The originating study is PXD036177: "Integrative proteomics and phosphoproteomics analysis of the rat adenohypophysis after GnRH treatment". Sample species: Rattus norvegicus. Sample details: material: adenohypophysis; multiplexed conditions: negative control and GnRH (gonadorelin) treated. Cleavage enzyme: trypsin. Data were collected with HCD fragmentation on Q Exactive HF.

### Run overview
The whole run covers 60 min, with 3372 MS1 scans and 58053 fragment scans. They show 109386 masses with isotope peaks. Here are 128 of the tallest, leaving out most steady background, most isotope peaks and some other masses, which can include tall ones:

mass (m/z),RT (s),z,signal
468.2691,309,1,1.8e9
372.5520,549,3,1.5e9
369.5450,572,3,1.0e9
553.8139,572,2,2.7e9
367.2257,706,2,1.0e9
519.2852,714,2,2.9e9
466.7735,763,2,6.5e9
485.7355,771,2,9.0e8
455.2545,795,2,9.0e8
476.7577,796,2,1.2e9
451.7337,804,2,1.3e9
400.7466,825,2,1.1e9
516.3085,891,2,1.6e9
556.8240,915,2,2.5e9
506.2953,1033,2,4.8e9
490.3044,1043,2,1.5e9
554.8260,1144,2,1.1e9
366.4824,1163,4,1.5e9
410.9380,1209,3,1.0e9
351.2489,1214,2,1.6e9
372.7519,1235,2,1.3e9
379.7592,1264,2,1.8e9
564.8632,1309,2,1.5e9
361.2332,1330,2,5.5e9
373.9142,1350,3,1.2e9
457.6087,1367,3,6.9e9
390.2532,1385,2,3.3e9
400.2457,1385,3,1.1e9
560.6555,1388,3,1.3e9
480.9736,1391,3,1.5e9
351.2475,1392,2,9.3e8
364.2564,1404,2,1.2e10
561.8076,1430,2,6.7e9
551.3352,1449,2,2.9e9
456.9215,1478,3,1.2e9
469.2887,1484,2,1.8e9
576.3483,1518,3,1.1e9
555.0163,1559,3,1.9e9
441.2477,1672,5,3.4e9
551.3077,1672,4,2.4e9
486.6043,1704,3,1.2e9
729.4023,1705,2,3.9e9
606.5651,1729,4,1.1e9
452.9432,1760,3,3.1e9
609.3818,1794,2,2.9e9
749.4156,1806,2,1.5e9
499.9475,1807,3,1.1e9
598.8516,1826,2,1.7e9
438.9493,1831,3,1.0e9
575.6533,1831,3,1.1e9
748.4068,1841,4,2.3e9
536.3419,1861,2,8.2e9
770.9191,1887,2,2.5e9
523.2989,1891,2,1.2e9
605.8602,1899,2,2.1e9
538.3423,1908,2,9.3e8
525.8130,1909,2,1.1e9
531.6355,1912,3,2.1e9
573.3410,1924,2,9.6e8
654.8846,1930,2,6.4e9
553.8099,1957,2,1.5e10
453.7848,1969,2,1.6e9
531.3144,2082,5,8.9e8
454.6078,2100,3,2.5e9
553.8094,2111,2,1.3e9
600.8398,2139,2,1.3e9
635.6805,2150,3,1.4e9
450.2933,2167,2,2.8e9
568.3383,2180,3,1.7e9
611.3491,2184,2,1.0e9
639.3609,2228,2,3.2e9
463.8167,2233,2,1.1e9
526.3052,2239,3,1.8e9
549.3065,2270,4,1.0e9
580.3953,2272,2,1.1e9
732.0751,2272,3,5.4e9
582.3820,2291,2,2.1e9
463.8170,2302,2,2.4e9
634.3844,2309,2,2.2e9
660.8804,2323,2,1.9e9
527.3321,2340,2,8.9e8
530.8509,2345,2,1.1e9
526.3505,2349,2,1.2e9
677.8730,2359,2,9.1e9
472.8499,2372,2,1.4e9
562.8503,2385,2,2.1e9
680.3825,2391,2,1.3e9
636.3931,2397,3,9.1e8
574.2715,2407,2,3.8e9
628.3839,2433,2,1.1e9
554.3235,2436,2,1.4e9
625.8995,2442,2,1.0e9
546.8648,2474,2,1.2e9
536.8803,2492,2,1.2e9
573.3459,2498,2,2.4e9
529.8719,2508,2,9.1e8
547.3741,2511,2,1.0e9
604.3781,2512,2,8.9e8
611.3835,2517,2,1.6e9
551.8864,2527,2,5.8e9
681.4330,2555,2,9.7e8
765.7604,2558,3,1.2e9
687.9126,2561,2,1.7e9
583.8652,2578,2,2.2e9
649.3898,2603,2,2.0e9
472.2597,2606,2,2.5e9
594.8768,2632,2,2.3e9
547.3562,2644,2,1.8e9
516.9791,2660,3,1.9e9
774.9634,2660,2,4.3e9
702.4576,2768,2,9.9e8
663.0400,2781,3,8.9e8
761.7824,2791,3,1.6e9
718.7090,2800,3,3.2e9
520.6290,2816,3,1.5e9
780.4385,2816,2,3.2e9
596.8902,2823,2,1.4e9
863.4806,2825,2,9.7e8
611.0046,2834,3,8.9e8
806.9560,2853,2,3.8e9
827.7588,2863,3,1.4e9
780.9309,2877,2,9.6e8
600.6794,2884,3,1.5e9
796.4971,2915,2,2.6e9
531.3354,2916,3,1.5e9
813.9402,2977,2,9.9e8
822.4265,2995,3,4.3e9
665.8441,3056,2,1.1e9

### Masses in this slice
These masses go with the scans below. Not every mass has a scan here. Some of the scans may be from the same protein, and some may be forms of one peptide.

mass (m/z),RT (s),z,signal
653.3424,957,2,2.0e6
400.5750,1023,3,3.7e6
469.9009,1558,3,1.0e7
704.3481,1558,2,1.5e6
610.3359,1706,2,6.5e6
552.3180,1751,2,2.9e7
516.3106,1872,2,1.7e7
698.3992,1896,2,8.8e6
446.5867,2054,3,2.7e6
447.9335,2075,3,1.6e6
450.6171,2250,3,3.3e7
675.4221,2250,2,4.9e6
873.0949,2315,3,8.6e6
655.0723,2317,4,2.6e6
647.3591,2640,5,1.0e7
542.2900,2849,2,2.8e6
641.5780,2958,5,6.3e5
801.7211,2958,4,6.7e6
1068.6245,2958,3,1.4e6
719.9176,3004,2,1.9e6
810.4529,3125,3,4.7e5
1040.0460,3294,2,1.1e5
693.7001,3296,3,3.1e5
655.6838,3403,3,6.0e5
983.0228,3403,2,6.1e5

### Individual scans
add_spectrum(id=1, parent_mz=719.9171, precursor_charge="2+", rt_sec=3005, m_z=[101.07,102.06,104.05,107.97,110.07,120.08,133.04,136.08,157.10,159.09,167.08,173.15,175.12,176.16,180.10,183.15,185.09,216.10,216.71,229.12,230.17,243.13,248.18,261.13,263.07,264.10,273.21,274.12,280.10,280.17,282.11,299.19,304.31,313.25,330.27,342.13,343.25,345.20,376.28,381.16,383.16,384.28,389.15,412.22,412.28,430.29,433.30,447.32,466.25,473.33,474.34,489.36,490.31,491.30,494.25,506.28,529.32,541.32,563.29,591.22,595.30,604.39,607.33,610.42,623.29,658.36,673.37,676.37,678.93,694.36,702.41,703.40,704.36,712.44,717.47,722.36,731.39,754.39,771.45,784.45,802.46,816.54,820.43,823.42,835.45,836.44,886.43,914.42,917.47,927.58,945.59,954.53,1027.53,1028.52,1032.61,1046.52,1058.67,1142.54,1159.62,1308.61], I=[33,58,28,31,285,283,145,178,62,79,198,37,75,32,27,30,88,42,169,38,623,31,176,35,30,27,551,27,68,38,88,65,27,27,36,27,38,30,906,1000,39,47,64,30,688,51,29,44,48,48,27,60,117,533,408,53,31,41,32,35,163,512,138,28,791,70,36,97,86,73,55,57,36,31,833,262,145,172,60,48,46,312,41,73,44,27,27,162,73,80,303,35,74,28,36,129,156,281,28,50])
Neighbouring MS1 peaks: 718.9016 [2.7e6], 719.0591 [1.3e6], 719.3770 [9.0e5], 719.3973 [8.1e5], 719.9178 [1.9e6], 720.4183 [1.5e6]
What it could be:
1. [TMT6plex]-C[Trioxidation]IEVLIDK[TMT6plex], probability 0.90
From: Cullin 2 (Cul2, D4A0H4)
Fragment matches:
| m/z | ion |
|---|---|
| 102.06 | immonium E |
| 229.12 | EV internal |
| 230.17 | whole tag |
| 243.13 | IE internal |
| 376.28 | y1 |
| 381.16 | b1 |
| 466.25 | a2 |
| 491.30 | y2 |
| 494.25 | b2 |
| 595.30 | a3 |
| 604.39 | y3 |
| 623.29 | b3 |
| 694.36 | a4 |
| 717.47 | y4 |
| 722.36 | b4 |
| 816.54 | y5 |
| 835.45 | b5 |
| 927.58 | y6-H2O |
| 945.59 | y6 |
| 1058.67 | y7 |

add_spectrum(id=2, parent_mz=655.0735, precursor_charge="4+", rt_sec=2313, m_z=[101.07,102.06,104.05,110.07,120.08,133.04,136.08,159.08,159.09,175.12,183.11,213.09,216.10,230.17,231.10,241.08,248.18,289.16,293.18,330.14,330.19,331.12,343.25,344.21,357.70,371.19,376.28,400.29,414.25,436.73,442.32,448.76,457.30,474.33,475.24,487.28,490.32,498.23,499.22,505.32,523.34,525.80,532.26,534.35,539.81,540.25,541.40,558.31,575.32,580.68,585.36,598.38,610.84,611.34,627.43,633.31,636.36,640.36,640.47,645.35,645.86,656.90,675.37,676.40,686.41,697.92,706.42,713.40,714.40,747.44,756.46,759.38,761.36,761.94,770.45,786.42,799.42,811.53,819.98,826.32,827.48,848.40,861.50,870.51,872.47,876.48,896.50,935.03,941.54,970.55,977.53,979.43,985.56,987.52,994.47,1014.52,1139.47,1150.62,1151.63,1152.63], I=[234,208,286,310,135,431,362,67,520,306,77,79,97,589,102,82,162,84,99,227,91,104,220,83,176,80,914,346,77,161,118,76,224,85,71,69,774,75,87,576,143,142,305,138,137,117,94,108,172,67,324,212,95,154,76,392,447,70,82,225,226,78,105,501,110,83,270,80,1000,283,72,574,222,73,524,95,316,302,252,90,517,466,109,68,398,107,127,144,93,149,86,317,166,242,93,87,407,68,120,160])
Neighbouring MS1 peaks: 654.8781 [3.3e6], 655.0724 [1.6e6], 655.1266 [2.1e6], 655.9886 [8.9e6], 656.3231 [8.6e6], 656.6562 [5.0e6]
What it could be:
1. [TMT6plex]-QEASNLLQESNC[Carbamidomethyl]SQYMEK[TMT6plex], probability 0.99
From: Cullin 2 (Cul2, D4A0H4)
Fragment matches:
| m/z | ion |
|---|---|
| 101.07 | immonium Q |
| 102.06 | immonium E |
| 104.05 | immonium M |
| 133.04 | immonium C(cam) |
| 136.08 | immonium Y |
| 230.17 | whole tag |
| 371.19 | LQE internal |
| 376.28 | y1 |
| 487.28 | b2 |
| 505.32 | y2 |
| 558.31 | b3 |
| 636.36 | y3 |
| 645.35 | b4 |
| 759.38 | b5 |
| 799.42 | y4 |
| 872.47 | b6 |
| 985.56 | b7 |
| 1014.52 | y6 |
Probably mixed in: [TMT6plex]-NIQEIC[Carbamidomethyl]MSQTGWNR, 3+, precursor 655.99. Ions: y1 175.12, y2 289.16, b2 457.30, y3 475.24, y4 532.26, b3 585.36, y5 633.31, b4 714.40, b5 827.48, b6 987.52, y9 1139.47

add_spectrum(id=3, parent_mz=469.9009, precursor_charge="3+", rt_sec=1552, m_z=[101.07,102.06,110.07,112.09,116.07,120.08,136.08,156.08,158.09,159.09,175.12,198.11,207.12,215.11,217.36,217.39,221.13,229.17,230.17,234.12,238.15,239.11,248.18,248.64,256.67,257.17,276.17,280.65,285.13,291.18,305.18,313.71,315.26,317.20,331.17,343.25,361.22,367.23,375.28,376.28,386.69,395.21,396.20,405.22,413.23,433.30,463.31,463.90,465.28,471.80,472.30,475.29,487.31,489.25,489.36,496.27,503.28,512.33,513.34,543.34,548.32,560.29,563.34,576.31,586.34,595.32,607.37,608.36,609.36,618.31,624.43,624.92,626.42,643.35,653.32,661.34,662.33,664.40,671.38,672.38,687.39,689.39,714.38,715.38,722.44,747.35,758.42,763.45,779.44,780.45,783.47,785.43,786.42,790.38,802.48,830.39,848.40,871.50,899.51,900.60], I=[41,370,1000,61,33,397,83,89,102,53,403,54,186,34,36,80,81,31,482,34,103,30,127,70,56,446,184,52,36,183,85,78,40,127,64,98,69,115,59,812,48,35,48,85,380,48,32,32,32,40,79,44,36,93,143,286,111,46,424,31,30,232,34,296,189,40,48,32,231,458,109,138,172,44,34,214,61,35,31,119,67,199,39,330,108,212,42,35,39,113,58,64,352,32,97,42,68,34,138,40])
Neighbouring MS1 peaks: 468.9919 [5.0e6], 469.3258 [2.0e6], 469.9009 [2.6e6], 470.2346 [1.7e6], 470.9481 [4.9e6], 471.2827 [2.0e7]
What it could be:
1. [TMT6plex]-SWN[Deamidated]ETFHTR, probability 0.99
From: ATP synthase peripheral stalk subunit d, mitochondrial (Atp5pd, P31399)
Fragment matches:
| m/z | ion |
|---|---|
| 102.06 | immonium E |
| 110.07 | immonium H |
| 112.09 | immonium R-NH3 |
| 120.08 | immonium F |
| 158.09 | y1-NH3 |
| 159.09 | immonium W |
| 175.12 | y1 |
| 198.11 | y3-H2O^2+ |
| 207.12 | y3^2+ |
| 230.17 | whole tag |
| 276.17 | y2 |
| 280.65 | y4^2+ |
| 317.20 | b1 |
| 331.17 | y5^2+ |
| 386.69 | y6-H2O^2+ |
| 395.21 | y3-H2O |
| 396.20 | y3-NH3 |
| 413.23 | y3 |
| 475.29 | a2 |
| 503.28 | b2 |
| 560.29 | y4 |
| 618.31 | b3 |
| 661.34 | y5 |
| 747.35 | b4 |
| 790.38 | y6 |
| 830.39 | b5-H2O |
| 848.40 | b5 |

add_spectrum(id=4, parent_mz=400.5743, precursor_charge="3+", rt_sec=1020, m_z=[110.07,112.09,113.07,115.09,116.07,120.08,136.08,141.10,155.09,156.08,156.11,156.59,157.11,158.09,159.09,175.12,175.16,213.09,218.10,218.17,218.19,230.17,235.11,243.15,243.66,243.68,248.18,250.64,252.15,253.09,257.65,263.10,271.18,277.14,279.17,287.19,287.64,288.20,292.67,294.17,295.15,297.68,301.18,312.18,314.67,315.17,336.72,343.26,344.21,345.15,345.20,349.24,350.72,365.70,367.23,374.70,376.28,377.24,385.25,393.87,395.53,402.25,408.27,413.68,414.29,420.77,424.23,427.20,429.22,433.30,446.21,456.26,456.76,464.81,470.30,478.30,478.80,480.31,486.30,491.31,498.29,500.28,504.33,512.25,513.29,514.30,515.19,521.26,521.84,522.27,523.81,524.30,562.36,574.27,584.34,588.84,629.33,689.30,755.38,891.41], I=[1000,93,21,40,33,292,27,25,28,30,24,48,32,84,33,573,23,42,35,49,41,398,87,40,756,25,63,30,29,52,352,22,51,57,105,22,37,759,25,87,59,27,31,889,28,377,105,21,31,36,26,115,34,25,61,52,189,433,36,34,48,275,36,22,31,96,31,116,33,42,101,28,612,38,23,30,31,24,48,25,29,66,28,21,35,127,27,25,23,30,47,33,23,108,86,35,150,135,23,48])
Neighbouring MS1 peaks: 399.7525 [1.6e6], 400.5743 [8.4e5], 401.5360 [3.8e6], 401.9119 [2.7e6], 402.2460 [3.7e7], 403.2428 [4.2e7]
What it could be:
1. [TMT6plex]-RTNVPDIR, probability 0.75
From: AMP deaminase 2 (Ampd2, Q02356), if the peptide is right
Fragment matches:
| m/z | ion |
|---|---|
| 112.09 | immonium R-NH3 |
| 157.11 | y1-H2O |
| 158.09 | y1-NH3 |
| 175.12 | y1 |
| 230.17 | whole tag |
| 250.64 | y4^2+ |
| 271.18 | y2-NH3 |
| 288.20 | y2 |
| 292.67 | b3-NH3^2+ |
| 315.17 | TNV internal |
| 350.72 | b4^2+ |
| 456.76 | b6^2+ |
| 470.30 | b2-NH3 |
| 500.28 | y4 |
| 584.34 | b3-NH3 |
Probably mixed in: [TMT6plex]-FHDFDHR, 3+, precursor 401.54. Ions: y2 312.18, y3 427.20, b2 514.30, y4 574.27, b3 629.33, y5 689.30

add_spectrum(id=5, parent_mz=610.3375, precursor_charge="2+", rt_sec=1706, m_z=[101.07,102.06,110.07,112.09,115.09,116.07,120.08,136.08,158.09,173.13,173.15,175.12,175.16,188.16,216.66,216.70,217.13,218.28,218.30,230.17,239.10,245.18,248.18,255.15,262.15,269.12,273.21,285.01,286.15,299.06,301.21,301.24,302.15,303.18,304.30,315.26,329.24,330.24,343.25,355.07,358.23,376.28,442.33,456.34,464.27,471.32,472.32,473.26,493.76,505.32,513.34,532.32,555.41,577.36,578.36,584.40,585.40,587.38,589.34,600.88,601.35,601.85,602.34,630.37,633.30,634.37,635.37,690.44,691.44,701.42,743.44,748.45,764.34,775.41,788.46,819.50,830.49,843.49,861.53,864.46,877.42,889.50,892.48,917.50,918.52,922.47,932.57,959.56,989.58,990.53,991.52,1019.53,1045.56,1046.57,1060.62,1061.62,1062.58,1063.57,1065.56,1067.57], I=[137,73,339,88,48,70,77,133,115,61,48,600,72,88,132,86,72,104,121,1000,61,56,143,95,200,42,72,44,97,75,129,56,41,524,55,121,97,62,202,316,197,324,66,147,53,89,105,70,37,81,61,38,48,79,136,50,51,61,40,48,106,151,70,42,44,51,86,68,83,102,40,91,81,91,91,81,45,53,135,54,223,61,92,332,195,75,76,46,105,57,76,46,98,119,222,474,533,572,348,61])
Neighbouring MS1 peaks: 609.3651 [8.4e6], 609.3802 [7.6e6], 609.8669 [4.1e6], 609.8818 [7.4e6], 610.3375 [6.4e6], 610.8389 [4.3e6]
What it could be:
1. [TMT6plex]-LLMNSEQR, probability 0.99
From: Guided entry of tail-anchored proteins factor CAMLG (Camlg, Q6DGG9)
Fragment matches:
| m/z | ion |
|---|---|
| 101.07 | immonium Q |
| 102.06 | immonium E |
| 112.09 | immonium R-NH3 |
| 158.09 | y1-NH3 |
| 175.12 | y1 |
| 230.17 | whole tag |
| 286.15 | y2-NH3 |
| 303.18 | y2 |
| 315.26 | a1 |
| 343.25 | b1 |
| 456.34 | b2 |
| 587.38 | b3 |
| 633.30 | y5 |
| 701.42 | b4 |
| 764.34 | y6 |
| 788.46 | b5 |
| 877.42 | y7 |
| 889.50 | a6 |
| 917.50 | b6 |
| 1045.56 | b7 |
| 1046.57 | b7 isotope |

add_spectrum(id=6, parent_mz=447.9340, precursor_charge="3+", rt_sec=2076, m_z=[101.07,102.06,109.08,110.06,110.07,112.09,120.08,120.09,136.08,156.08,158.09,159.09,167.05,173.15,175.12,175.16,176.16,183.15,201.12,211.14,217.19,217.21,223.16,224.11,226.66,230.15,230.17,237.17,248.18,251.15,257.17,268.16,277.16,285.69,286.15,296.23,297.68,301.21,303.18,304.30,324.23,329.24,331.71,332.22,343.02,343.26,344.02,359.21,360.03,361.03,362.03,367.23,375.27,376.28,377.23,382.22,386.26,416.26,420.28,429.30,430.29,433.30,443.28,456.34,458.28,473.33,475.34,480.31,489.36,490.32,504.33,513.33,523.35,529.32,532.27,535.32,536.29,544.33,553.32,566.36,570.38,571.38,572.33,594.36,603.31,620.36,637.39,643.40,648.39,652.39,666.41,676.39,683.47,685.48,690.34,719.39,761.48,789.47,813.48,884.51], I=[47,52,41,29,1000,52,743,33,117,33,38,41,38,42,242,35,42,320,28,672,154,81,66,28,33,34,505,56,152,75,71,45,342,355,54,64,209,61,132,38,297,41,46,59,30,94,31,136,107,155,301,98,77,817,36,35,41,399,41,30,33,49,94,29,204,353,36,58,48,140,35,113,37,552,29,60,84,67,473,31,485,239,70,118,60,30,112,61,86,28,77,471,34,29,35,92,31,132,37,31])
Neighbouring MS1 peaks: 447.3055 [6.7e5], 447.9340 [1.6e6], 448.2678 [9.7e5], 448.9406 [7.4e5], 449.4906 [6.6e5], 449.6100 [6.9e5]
What it could be:
1. [TMT6plex]-EVAFIHIQR, probability 0.99
From: Apical junction component 1 homolog (Ajm1, D3ZTF0)
Fragment matches:
| m/z | ion |
|---|---|
| 101.07 | immonium Q |
| 102.06 | immonium E |
| 110.07 | immonium H |
| 112.09 | immonium R-NH3 |
| 120.08 | immonium F |
| 158.09 | y1-NH3 |
| 175.12 | y1 |
| 230.17 | whole tag |
| 277.16 | y4^2+ |
| 286.15 | y2-NH3 |
| 303.18 | y2 |
| 359.21 | b1 |
| 416.26 | y3 |
| 430.29 | a2 |
| 458.28 | b2 |
| 529.32 | b3 |
| 553.32 | y4 |
| 648.39 | a4 |
| 666.41 | y5 |
| 676.39 | b4 |
| 761.48 | a5 |
| 789.47 | b5 |
| 813.48 | y6 |
| 884.51 | y7 |

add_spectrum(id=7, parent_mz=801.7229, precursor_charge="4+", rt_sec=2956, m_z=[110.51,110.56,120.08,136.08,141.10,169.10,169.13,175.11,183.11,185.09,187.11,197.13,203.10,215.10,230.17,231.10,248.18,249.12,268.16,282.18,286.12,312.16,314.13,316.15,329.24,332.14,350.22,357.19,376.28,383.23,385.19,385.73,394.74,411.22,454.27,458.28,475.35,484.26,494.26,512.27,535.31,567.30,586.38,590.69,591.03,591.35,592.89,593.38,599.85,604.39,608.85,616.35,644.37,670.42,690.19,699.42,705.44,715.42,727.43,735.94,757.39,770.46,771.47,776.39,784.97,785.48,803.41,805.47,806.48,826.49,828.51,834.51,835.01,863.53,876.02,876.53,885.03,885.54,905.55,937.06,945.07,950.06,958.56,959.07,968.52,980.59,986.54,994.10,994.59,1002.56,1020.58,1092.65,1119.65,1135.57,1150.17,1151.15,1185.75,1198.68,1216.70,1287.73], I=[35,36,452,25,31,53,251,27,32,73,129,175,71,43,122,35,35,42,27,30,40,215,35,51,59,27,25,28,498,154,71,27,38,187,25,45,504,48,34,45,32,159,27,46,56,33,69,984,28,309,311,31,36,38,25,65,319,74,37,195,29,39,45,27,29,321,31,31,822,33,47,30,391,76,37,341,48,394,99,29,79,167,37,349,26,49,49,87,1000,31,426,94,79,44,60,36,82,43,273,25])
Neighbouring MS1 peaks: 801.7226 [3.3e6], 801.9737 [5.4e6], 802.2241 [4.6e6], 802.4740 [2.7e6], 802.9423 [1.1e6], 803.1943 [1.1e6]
What it could be:
1. [TMT6plex]-VETGVLK[TMT6plex]PGMVVTFAPVN[Deamidated]VTTEVK[TMT6plex], probability 0.99
From: Elongation factor 1-alpha 1 (Eef1a1, P62630)
Fragment matches:
| m/z | ion |
|---|---|
| 120.08 | immonium F |
| 141.10 | AP-CO internal |
| 169.10 | AP internal |
| 169.13 | PV-CO internal |
| 175.11 | TT-CO internal |
| 185.09 | TT-H2O internal |
| 187.11 | VN[Deamidated]-CO internal |
| 197.13 | PV internal |
| 203.10 | TT internal |
| 215.10 | VN[Deamidated] internal |
| 230.17 | whole tag |
| 231.10 | ET internal |
| 249.12 | TF internal |
| 268.16 | APV internal |
| 286.12 | PGM internal |
| 312.16 | PVN[Deamidated] internal |
| 314.13 | TTE-H2O internal |
| 316.15 | N[Deamidated]VT internal |
| 329.24 | b1 |
| 332.14 | TTE internal |
| 376.28 | y1 |
| 385.19 | PGMV internal |
| 394.74 | y5-H2O^2+ |
| 411.22 | PVN[Deamidated]V internal |
| 458.28 | b2 |
| 475.35 | y2 |
| 484.26 | PGMVV internal |
| 512.27 | PVN[Deamidated]VT internal |
| 586.38 | y3-H2O |
| 593.38 | b7^2+ |
| 599.85 | y9-H2O^2+ |
| 604.39 | y3 |
| 608.85 | y9^2+ |
| 616.35 | b4 |
| 644.37 | y10^2+ |
| 670.42 | b9^2+ |
| 705.44 | y4 |
| 715.42 | b5 |
| 727.43 | b10-NH3^2+ |
| 735.94 | b10^2+ |
| 785.48 | b11^2+ |
| 806.48 | y5 |
| 826.49 | b12-NH3^2+ |
| 828.51 | b6 |
| 835.01 | b12^2+ |
| 876.53 | b13-H2O^2+ |
| 885.54 | b13^2+ |
| 905.55 | y6 |
| 950.06 | b14-H2O^2+ |
| 959.07 | b14^2+ |
| 994.59 | b15^2+ |
| 1020.58 | y7 |
| 1092.65 | b17^2+ |
| 1119.65 | y8 |
| 1185.75 | b7 |
| 1216.70 | y9 |
| 1287.73 | y10 |

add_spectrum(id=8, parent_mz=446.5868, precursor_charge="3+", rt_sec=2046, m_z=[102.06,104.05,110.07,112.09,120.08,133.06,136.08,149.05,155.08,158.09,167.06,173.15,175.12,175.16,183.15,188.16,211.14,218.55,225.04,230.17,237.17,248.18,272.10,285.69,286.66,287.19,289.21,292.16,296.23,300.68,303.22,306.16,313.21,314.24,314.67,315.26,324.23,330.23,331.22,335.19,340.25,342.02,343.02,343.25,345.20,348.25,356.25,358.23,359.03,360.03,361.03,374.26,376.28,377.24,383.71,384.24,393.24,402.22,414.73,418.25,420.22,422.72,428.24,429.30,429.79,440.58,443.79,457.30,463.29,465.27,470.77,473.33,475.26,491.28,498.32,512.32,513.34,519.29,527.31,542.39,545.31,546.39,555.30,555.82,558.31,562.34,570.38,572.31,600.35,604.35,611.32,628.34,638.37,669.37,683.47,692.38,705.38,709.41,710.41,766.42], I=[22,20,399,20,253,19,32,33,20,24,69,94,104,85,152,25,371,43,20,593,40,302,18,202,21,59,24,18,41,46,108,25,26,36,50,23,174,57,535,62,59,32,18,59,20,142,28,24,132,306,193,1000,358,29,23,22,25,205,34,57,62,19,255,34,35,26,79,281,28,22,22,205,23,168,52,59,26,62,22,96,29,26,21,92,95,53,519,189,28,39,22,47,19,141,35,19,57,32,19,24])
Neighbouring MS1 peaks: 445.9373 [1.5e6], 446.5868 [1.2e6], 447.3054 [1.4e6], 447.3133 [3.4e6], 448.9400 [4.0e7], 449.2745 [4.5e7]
What it could be:
1. [TMT6plex]-GDLGPPGVPGSR, probability 0.60
From: Collagen type VIII alpha 2 chain (Col8a2, A0ABK0LM23), if the peptide is right
Fragment matches:
| m/z | ion |
|---|---|
| 112.09 | immonium R-NH3 |
| 158.09 | y1-NH3 |
| 175.12 | y1 |
| 230.17 | whole tag |
| 286.66 | y6^2+ |
| 287.19 | b1 |
| 335.19 | y7^2+ |
| 383.71 | y8^2+ |
| 402.22 | b2 |
| 440.58 | prec-H2O^3+ |
| 572.31 | b4 |
| 669.37 | b5 |
| 766.42 | b6 |

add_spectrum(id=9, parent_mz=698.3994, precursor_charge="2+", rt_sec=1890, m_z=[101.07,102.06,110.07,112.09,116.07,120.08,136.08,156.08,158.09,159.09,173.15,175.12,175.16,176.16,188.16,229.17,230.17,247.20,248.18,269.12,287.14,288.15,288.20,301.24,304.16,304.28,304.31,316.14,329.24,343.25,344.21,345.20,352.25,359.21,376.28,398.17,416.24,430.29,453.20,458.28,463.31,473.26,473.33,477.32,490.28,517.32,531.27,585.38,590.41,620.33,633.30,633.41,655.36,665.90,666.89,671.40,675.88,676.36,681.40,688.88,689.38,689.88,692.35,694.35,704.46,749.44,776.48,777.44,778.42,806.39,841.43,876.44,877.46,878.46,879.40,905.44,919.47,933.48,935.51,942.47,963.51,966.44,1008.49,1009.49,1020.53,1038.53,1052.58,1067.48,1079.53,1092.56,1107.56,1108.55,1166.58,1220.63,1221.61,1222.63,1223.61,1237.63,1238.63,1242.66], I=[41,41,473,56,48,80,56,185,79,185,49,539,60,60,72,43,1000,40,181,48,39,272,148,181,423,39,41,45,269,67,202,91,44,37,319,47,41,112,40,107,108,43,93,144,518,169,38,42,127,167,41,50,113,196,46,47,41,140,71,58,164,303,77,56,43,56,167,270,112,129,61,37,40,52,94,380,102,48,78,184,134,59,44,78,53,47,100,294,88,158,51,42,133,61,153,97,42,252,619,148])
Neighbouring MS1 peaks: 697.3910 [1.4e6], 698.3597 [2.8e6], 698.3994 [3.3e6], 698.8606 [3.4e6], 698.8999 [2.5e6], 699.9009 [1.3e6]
What it could be:
1. [TMT6plex]-VSM[Oxidation]ENLTK[TMT6plex], probability 0.50
Fragment matches:
| m/z | ion |
|---|---|
| 102.06 | immonium E |
| 230.17 | whole tag |
| 301.24 | a1 |
| 329.24 | b1 |
| 344.21 | y4-NH3^2+ |
| 376.28 | y1 |
| 477.32 | y2 |
| 590.41 | y3 |
| 689.88 | prec-NH3^2+ |
| 692.35 | b4 |
| 806.39 | b5 |
| 919.47 | b6 |
| 1020.53 | b7 |

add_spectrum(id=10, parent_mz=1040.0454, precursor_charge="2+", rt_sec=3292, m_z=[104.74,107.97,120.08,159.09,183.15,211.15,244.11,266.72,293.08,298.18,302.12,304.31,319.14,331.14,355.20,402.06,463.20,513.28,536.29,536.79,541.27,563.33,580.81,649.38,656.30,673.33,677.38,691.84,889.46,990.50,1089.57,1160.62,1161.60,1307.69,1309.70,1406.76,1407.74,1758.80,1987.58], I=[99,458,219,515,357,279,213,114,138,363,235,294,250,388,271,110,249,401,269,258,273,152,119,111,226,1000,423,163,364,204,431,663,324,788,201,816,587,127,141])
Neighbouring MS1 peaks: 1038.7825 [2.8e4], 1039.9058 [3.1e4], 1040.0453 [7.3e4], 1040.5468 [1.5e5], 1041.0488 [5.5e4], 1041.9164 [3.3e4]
What it could be:
1. [TMT6plex]-IGYNPDTVAFVPISGWN, probability 0.99
From: Elongation factor 1-alpha 1 (Eef1a1, P62630)
Fragment matches:
| m/z | ion |
|---|---|
| 120.08 | immonium F |
| 159.09 | immonium W |
| 183.15 | PI-CO internal |
| 211.15 | PI internal |
| 244.11 | GW internal |
| 298.18 | PIS internal |
| 302.12 | y2-NH3 |
| 319.14 | y2 |
| 331.14 | SGW internal |
| 355.20 | PISG internal |
| 463.20 | y4 |
| 541.27 | PISGW internal |
| 563.33 | b3 |
| 649.38 | a4 |
| 656.30 | y6-NH3 |
| 673.33 | y6 |
| 677.38 | b4 |
| 889.46 | b6 |
| 990.50 | b7 |
| 1089.57 | b8 |
| 1160.62 | b9 |
| 1307.69 | b10 |
| 1406.76 | b11 |

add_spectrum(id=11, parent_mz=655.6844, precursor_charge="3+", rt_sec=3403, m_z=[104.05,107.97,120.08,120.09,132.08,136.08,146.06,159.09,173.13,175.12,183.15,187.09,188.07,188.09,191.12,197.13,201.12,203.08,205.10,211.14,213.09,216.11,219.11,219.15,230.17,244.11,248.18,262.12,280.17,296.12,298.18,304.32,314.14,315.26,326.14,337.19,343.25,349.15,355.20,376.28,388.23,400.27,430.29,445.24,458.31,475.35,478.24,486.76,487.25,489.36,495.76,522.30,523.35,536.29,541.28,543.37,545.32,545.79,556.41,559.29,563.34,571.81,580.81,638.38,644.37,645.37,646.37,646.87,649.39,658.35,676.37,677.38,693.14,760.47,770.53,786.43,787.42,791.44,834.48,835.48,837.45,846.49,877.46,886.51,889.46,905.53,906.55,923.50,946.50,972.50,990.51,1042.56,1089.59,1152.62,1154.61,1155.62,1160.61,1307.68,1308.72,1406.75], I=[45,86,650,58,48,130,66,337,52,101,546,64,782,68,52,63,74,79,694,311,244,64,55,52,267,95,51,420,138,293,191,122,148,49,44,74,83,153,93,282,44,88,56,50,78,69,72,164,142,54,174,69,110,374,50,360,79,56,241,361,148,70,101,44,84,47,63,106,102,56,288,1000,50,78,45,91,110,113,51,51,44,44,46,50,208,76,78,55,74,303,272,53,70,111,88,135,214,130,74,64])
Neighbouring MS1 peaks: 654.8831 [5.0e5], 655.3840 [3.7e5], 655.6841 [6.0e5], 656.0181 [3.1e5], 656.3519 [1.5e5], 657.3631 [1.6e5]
Against scan 10, this peptide measures about 114.04 Da lighter. Recurring here: scan 10's b3, b4, b6, b7, b8, b9, b10 and b11. Moved by the same mass: scan 10's y2 to 205.10 (y1 here), y4 to 349.15 (y3 here), y6 to 559.29 (y5 here).
What it could be:
1. [TMT6plex]-IGYNPDTVAFVPISGW, probability 0.99
From: Elongation factor 1-alpha 1 (Eef1a1, P62630)
Fragment matches:
| m/z | ion |
|---|---|
| 120.08 | immonium F |
| 136.08 | immonium Y |
| 159.09 | immonium W |
| 187.09 | y1-H2O |
| 205.10 | y1 |
| 230.17 | whole tag |
| 244.11 | y2-H2O |
| 262.12 | y2 |
| 280.17 | PIS-H2O internal |
| 296.12 | PDT-H2O internal |
| 298.18 | PIS internal |
| 314.14 | PDT internal |
| 315.26 | a1 |
| 343.25 | b1 |
| 349.15 | y3 |
| 355.20 | PISG internal |
| 400.27 | b2 |
| 541.28 | y5-H2O |
| 545.32 | b3-H2O |
| 559.29 | y5 |
| 563.34 | b3 |
| 649.39 | a4 |
| 658.35 | y6 |
| 677.38 | b4 |
| 787.42 | y7-H2O |
| 889.46 | b6 |
| 972.50 | b7-H2O |
| 990.51 | b7 |
| 1089.59 | b8 |
| 1160.61 | b9 |
| 1307.68 | b10 |
| 1406.75 | b11 |

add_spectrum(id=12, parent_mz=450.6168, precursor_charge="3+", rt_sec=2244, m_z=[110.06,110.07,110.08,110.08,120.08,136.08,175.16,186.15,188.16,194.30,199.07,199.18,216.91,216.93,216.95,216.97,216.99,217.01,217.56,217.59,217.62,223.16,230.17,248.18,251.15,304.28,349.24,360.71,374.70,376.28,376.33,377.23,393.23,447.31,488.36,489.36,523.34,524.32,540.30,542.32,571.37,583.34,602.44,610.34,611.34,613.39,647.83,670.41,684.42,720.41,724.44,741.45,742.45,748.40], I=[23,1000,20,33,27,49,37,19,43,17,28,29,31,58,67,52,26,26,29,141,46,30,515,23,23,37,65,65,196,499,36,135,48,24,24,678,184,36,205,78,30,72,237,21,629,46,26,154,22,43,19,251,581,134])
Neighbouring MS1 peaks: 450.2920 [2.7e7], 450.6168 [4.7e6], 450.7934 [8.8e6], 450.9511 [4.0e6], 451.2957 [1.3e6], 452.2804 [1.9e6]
What it could be:
1. [TMT6plex]-YFAHIIK[TMT6plex], probability 0.99
From: AMP deaminase 2 (Ampd2, Q02356)
Fragment matches:
| m/z | ion |
|---|---|
| 110.07 | immonium H |
| 120.08 | immonium F |
| 136.08 | immonium Y |
| 223.16 | HI-CO internal |
| 230.17 | whole tag |
| 251.15 | HI internal |
| 374.70 | b4^2+ |
| 376.28 | y1 |
| 393.23 | b1 |
| 489.36 | y2 |
| 540.30 | b2 |
| 583.34 | a3 |
| 602.44 | y3 |
| 611.34 | b3 |
| 720.41 | a4 |
| 748.40 | b4 |

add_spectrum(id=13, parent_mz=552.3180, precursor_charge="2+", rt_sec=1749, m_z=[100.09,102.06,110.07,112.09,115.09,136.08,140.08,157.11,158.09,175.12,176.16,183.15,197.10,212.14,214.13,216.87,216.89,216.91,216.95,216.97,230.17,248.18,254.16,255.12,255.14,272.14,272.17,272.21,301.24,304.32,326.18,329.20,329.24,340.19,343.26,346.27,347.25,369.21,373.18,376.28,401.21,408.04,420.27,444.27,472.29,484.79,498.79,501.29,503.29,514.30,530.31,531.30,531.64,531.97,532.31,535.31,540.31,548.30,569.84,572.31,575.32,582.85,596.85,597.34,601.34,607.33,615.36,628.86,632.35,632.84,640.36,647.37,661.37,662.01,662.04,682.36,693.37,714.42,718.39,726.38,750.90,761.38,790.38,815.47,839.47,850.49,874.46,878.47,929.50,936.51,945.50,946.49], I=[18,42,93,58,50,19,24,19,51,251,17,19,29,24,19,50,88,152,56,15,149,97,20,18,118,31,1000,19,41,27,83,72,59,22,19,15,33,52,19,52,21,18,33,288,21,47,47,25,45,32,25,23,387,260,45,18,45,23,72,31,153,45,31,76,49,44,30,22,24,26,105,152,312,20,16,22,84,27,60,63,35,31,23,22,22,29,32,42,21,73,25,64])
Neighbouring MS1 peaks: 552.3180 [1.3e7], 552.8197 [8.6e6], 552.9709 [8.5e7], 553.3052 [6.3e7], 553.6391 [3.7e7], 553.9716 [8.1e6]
What it could be:
1. [TMT6plex]-LEEITNR, probability 0.45
2. [TMT6plex]-LEELTNR, probability 0.45
Mass alone cannot separate the I and L versions.
From: Transient receptor potential cation channel subfamily V member 1 (Trpv1, O35433)
Fragment matches under the best match:
| m/z | ion |
|---|---|
| 102.06 | immonium E |
| 112.09 | immonium R-NH3 |
| 157.11 | y1-H2O |
| 158.09 | y1-NH3 |
| 175.12 | y1 |
| 230.17 | whole tag |
| 343.26 | b1 |
| 373.18 | y3-NH3 |
| 472.29 | b2 |
| 503.29 | y4 |
| 601.34 | b3 |
| 632.35 | y5 |
| 714.42 | b4 |
| 761.38 | y6 |
| 815.47 | b5 |

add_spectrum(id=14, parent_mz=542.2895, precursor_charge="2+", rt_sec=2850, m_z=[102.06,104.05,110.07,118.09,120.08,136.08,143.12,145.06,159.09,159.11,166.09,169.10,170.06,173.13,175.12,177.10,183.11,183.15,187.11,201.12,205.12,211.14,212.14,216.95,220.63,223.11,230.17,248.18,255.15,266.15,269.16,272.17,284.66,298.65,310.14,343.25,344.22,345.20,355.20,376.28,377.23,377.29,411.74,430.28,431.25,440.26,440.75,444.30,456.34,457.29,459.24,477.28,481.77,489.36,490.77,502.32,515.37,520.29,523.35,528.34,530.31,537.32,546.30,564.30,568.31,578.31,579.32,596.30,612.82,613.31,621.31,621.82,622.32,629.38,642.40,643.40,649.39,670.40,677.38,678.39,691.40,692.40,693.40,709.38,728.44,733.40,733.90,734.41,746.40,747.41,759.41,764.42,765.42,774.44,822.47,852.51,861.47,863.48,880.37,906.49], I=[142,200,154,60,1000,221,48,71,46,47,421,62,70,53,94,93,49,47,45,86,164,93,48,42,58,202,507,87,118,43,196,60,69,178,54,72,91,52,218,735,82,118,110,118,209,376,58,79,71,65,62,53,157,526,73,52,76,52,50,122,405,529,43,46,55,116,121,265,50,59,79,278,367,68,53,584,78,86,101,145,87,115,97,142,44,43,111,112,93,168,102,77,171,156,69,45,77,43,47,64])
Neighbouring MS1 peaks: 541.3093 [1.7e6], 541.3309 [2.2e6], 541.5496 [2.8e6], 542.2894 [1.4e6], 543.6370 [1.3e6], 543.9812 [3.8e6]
What it could be:
1. [TMT6plex]-NSVLMSGF, probability 0.99
From: AMP deaminase 2 (Ampd2, Q02356)
Fragment matches:
| m/z | ion |
|---|---|
| 104.05 | immonium M |
| 120.08 | immonium F |
| 166.09 | y1 |
| 223.11 | y2 |
| 230.17 | whole tag |
| 310.14 | y3 |
| 344.22 | b1 |
| 431.25 | b2 |
| 502.32 | a3 |
| 530.31 | b3 |
| 643.40 | b4 |
| 774.44 | b5 |
| 861.47 | b6 |

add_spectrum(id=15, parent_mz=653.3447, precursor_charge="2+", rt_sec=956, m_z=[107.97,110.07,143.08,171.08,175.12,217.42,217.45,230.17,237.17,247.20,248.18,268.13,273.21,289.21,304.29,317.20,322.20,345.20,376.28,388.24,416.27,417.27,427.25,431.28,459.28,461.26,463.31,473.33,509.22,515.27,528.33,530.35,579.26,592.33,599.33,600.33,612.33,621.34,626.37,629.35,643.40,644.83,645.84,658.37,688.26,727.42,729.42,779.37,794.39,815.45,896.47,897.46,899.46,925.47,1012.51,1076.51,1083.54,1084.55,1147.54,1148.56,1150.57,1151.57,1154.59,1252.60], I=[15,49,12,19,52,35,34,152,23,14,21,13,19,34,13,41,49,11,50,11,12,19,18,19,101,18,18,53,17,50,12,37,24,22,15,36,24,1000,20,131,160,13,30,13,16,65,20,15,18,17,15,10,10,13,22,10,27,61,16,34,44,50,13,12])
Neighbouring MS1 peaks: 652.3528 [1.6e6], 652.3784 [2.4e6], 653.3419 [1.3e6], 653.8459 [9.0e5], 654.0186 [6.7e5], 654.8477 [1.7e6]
What it could be:
1. [TMT6plex]-SM[Oxidation]DTYSK[TMT6plex], probability 0.90
From: Guided entry of tail-anchored proteins factor CAMLG (Camlg, Q6DGG9)
Fragment matches:
| m/z | ion |
|---|---|
| 230.17 | whole tag |
| 289.21 | a1 |
| 317.20 | b1 |
| 376.28 | y1 |
| 463.31 | y2 |
| 515.27 | b3-CH4SO |
| 579.26 | b3 |
| 621.34 | prec-CH4SO^2+ |
| 626.37 | y3 |
| 644.83 | prec-NH3^2+ |
| 727.42 | y4 |
| 779.37 | b5-CH4SO |

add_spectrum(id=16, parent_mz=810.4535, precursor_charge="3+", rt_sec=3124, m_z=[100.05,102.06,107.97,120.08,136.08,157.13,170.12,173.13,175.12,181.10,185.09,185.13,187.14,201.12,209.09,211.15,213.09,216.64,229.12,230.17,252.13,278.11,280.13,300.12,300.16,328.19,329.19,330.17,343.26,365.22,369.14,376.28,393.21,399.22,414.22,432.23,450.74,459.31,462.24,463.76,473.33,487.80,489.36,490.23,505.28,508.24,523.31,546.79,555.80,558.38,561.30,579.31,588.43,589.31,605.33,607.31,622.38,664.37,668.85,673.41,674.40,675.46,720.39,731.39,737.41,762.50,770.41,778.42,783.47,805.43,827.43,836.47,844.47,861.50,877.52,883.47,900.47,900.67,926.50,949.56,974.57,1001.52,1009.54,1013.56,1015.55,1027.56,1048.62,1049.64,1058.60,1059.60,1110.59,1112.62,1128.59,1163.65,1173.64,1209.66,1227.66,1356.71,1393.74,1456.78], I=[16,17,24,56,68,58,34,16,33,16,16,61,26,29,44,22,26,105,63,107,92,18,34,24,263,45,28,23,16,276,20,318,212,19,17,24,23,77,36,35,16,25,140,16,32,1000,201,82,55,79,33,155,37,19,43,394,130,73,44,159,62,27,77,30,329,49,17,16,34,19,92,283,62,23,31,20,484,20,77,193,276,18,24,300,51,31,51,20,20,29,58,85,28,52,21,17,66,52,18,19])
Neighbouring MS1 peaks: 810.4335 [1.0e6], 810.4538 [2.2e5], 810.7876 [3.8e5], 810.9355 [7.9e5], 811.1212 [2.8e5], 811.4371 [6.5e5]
What it could be:
1. [TMT6plex]-TWFYVTTVEVPDSSVLK[TMT6plex], probability 0.99
From: DENN domain containing 10 (Dennd10, A0ABK0LUV8)
Fragment matches:
| m/z | ion |
|---|---|
| 102.06 | immonium E |
| 120.08 | immonium F |
| 136.08 | immonium Y |
| 230.17 | whole tag |
| 376.28 | y1 |
| 487.80 | y7^2+ |
| 489.36 | y2 |
| 588.43 | y3 |
| 664.37 | b3 |
| 675.46 | y4 |
| 762.50 | y5 |
| 827.43 | b4 |
| 877.52 | y6 |
| 926.50 | b5 |
| 974.57 | y7 |
| 1009.54 | b6-H2O |
| 1027.56 | b6 |
| 1110.59 | b7-H2O |
| 1128.59 | b7 |
| 1209.66 | b8-H2O |
| 1227.66 | b8 |
| 1356.71 | b9 |

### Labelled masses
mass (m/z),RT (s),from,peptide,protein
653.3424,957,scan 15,[TMT6plex]-SM[Oxidation]DTYSK[TMT6plex],Camlg
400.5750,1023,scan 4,[TMT6plex]-RTNVPDIR (uncertain),"Ampd2, if the peptide is right"
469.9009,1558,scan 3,[TMT6plex]-SWN[Deamidated]ETFHTR,Atp5pd
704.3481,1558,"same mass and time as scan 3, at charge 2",[TMT6plex]-SWN[Deamidated]ETFHTR,Atp5pd
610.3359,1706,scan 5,[TMT6plex]-LLMNSEQR,Camlg
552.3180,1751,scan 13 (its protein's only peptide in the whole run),[TMT6plex]-LEEITNR (I or L uncertain),Trpv1 (rests on one peptide)
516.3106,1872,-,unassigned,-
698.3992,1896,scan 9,[TMT6plex]-VSM[Oxidation]ENLTK[TMT6plex] (uncertain),-
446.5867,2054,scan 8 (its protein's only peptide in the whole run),[TMT6plex]-GDLGPPGVPGSR (uncertain),"Col8a2, if the peptide is right (rests on one peptide)"
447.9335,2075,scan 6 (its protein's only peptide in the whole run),[TMT6plex]-EVAFIHIQR,Ajm1 (rests on one peptide)
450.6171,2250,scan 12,[TMT6plex]-YFAHIIK[TMT6plex],Ampd2
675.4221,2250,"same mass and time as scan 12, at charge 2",[TMT6plex]-YFAHIIK[TMT6plex],Ampd2
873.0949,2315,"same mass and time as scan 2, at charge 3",[TMT6plex]-QEASNLLQESNC[Carbamidomethyl]SQYMEK[TMT6plex],Cul2
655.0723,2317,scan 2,[TMT6plex]-QEASNLLQESNC[Carbamidomethyl]SQYMEK[TMT6plex],Cul2
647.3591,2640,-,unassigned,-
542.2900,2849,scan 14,[TMT6plex]-NSVLMSGF,Ampd2
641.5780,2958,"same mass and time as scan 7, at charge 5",[TMT6plex]-VETGVLK[TMT6plex]PGMVVTFAPVN[Deamidated]VTTEVK[TMT6plex],Eef1a1
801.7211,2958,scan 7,[TMT6plex]-VETGVLK[TMT6plex]PGMVVTFAPVN[Deamidated]VTTEVK[TMT6plex],Eef1a1
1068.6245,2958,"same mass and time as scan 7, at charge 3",[TMT6plex]-VETGVLK[TMT6plex]PGMVVTFAPVN[Deamidated]VTTEVK[TMT6plex],Eef1a1
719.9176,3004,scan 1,[TMT6plex]-C[Trioxidation]IEVLIDK[TMT6plex],Cul2
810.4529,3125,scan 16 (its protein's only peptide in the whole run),[TMT6plex]-TWFYVTTVEVPDSSVLK[TMT6plex],Dennd10 (rests on one peptide)
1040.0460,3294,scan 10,[TMT6plex]-IGYNPDTVAFVPISGWN,Eef1a1
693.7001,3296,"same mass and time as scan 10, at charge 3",[TMT6plex]-IGYNPDTVAFVPISGWN,Eef1a1
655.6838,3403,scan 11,[TMT6plex]-IGYNPDTVAFVPISGW,Eef1a1
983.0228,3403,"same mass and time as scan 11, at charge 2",[TMT6plex]-IGYNPDTVAFVPISGW,Eef1a1

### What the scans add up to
- Scans 1 and 2: 2 peptides of Cullin 2 (Cul2, D4A0H4). These scans cover residues 221-238 and 721-728 of its 745 residues.
- Scans 5 and 15: 2 peptides of Guided entry of tail-anchored proteins factor CAMLG (Camlg, Q6DGG9). These scans cover residues 34-41 and 259-265 of its 295 residues.
- Scans 7, 10 and 11: 3 peptides of Elongation factor 1-alpha 1 (Eef1a1, P62630). These scans cover residues 181-197 and 267-290 of its 462 residues.
- Scans 12 and 14: 2 peptides of AMP deaminase 2 (Ampd2, Q02356). These scans cover residues 463-469 and 746-753 of its 824 residues. Scan 4 may belong here too.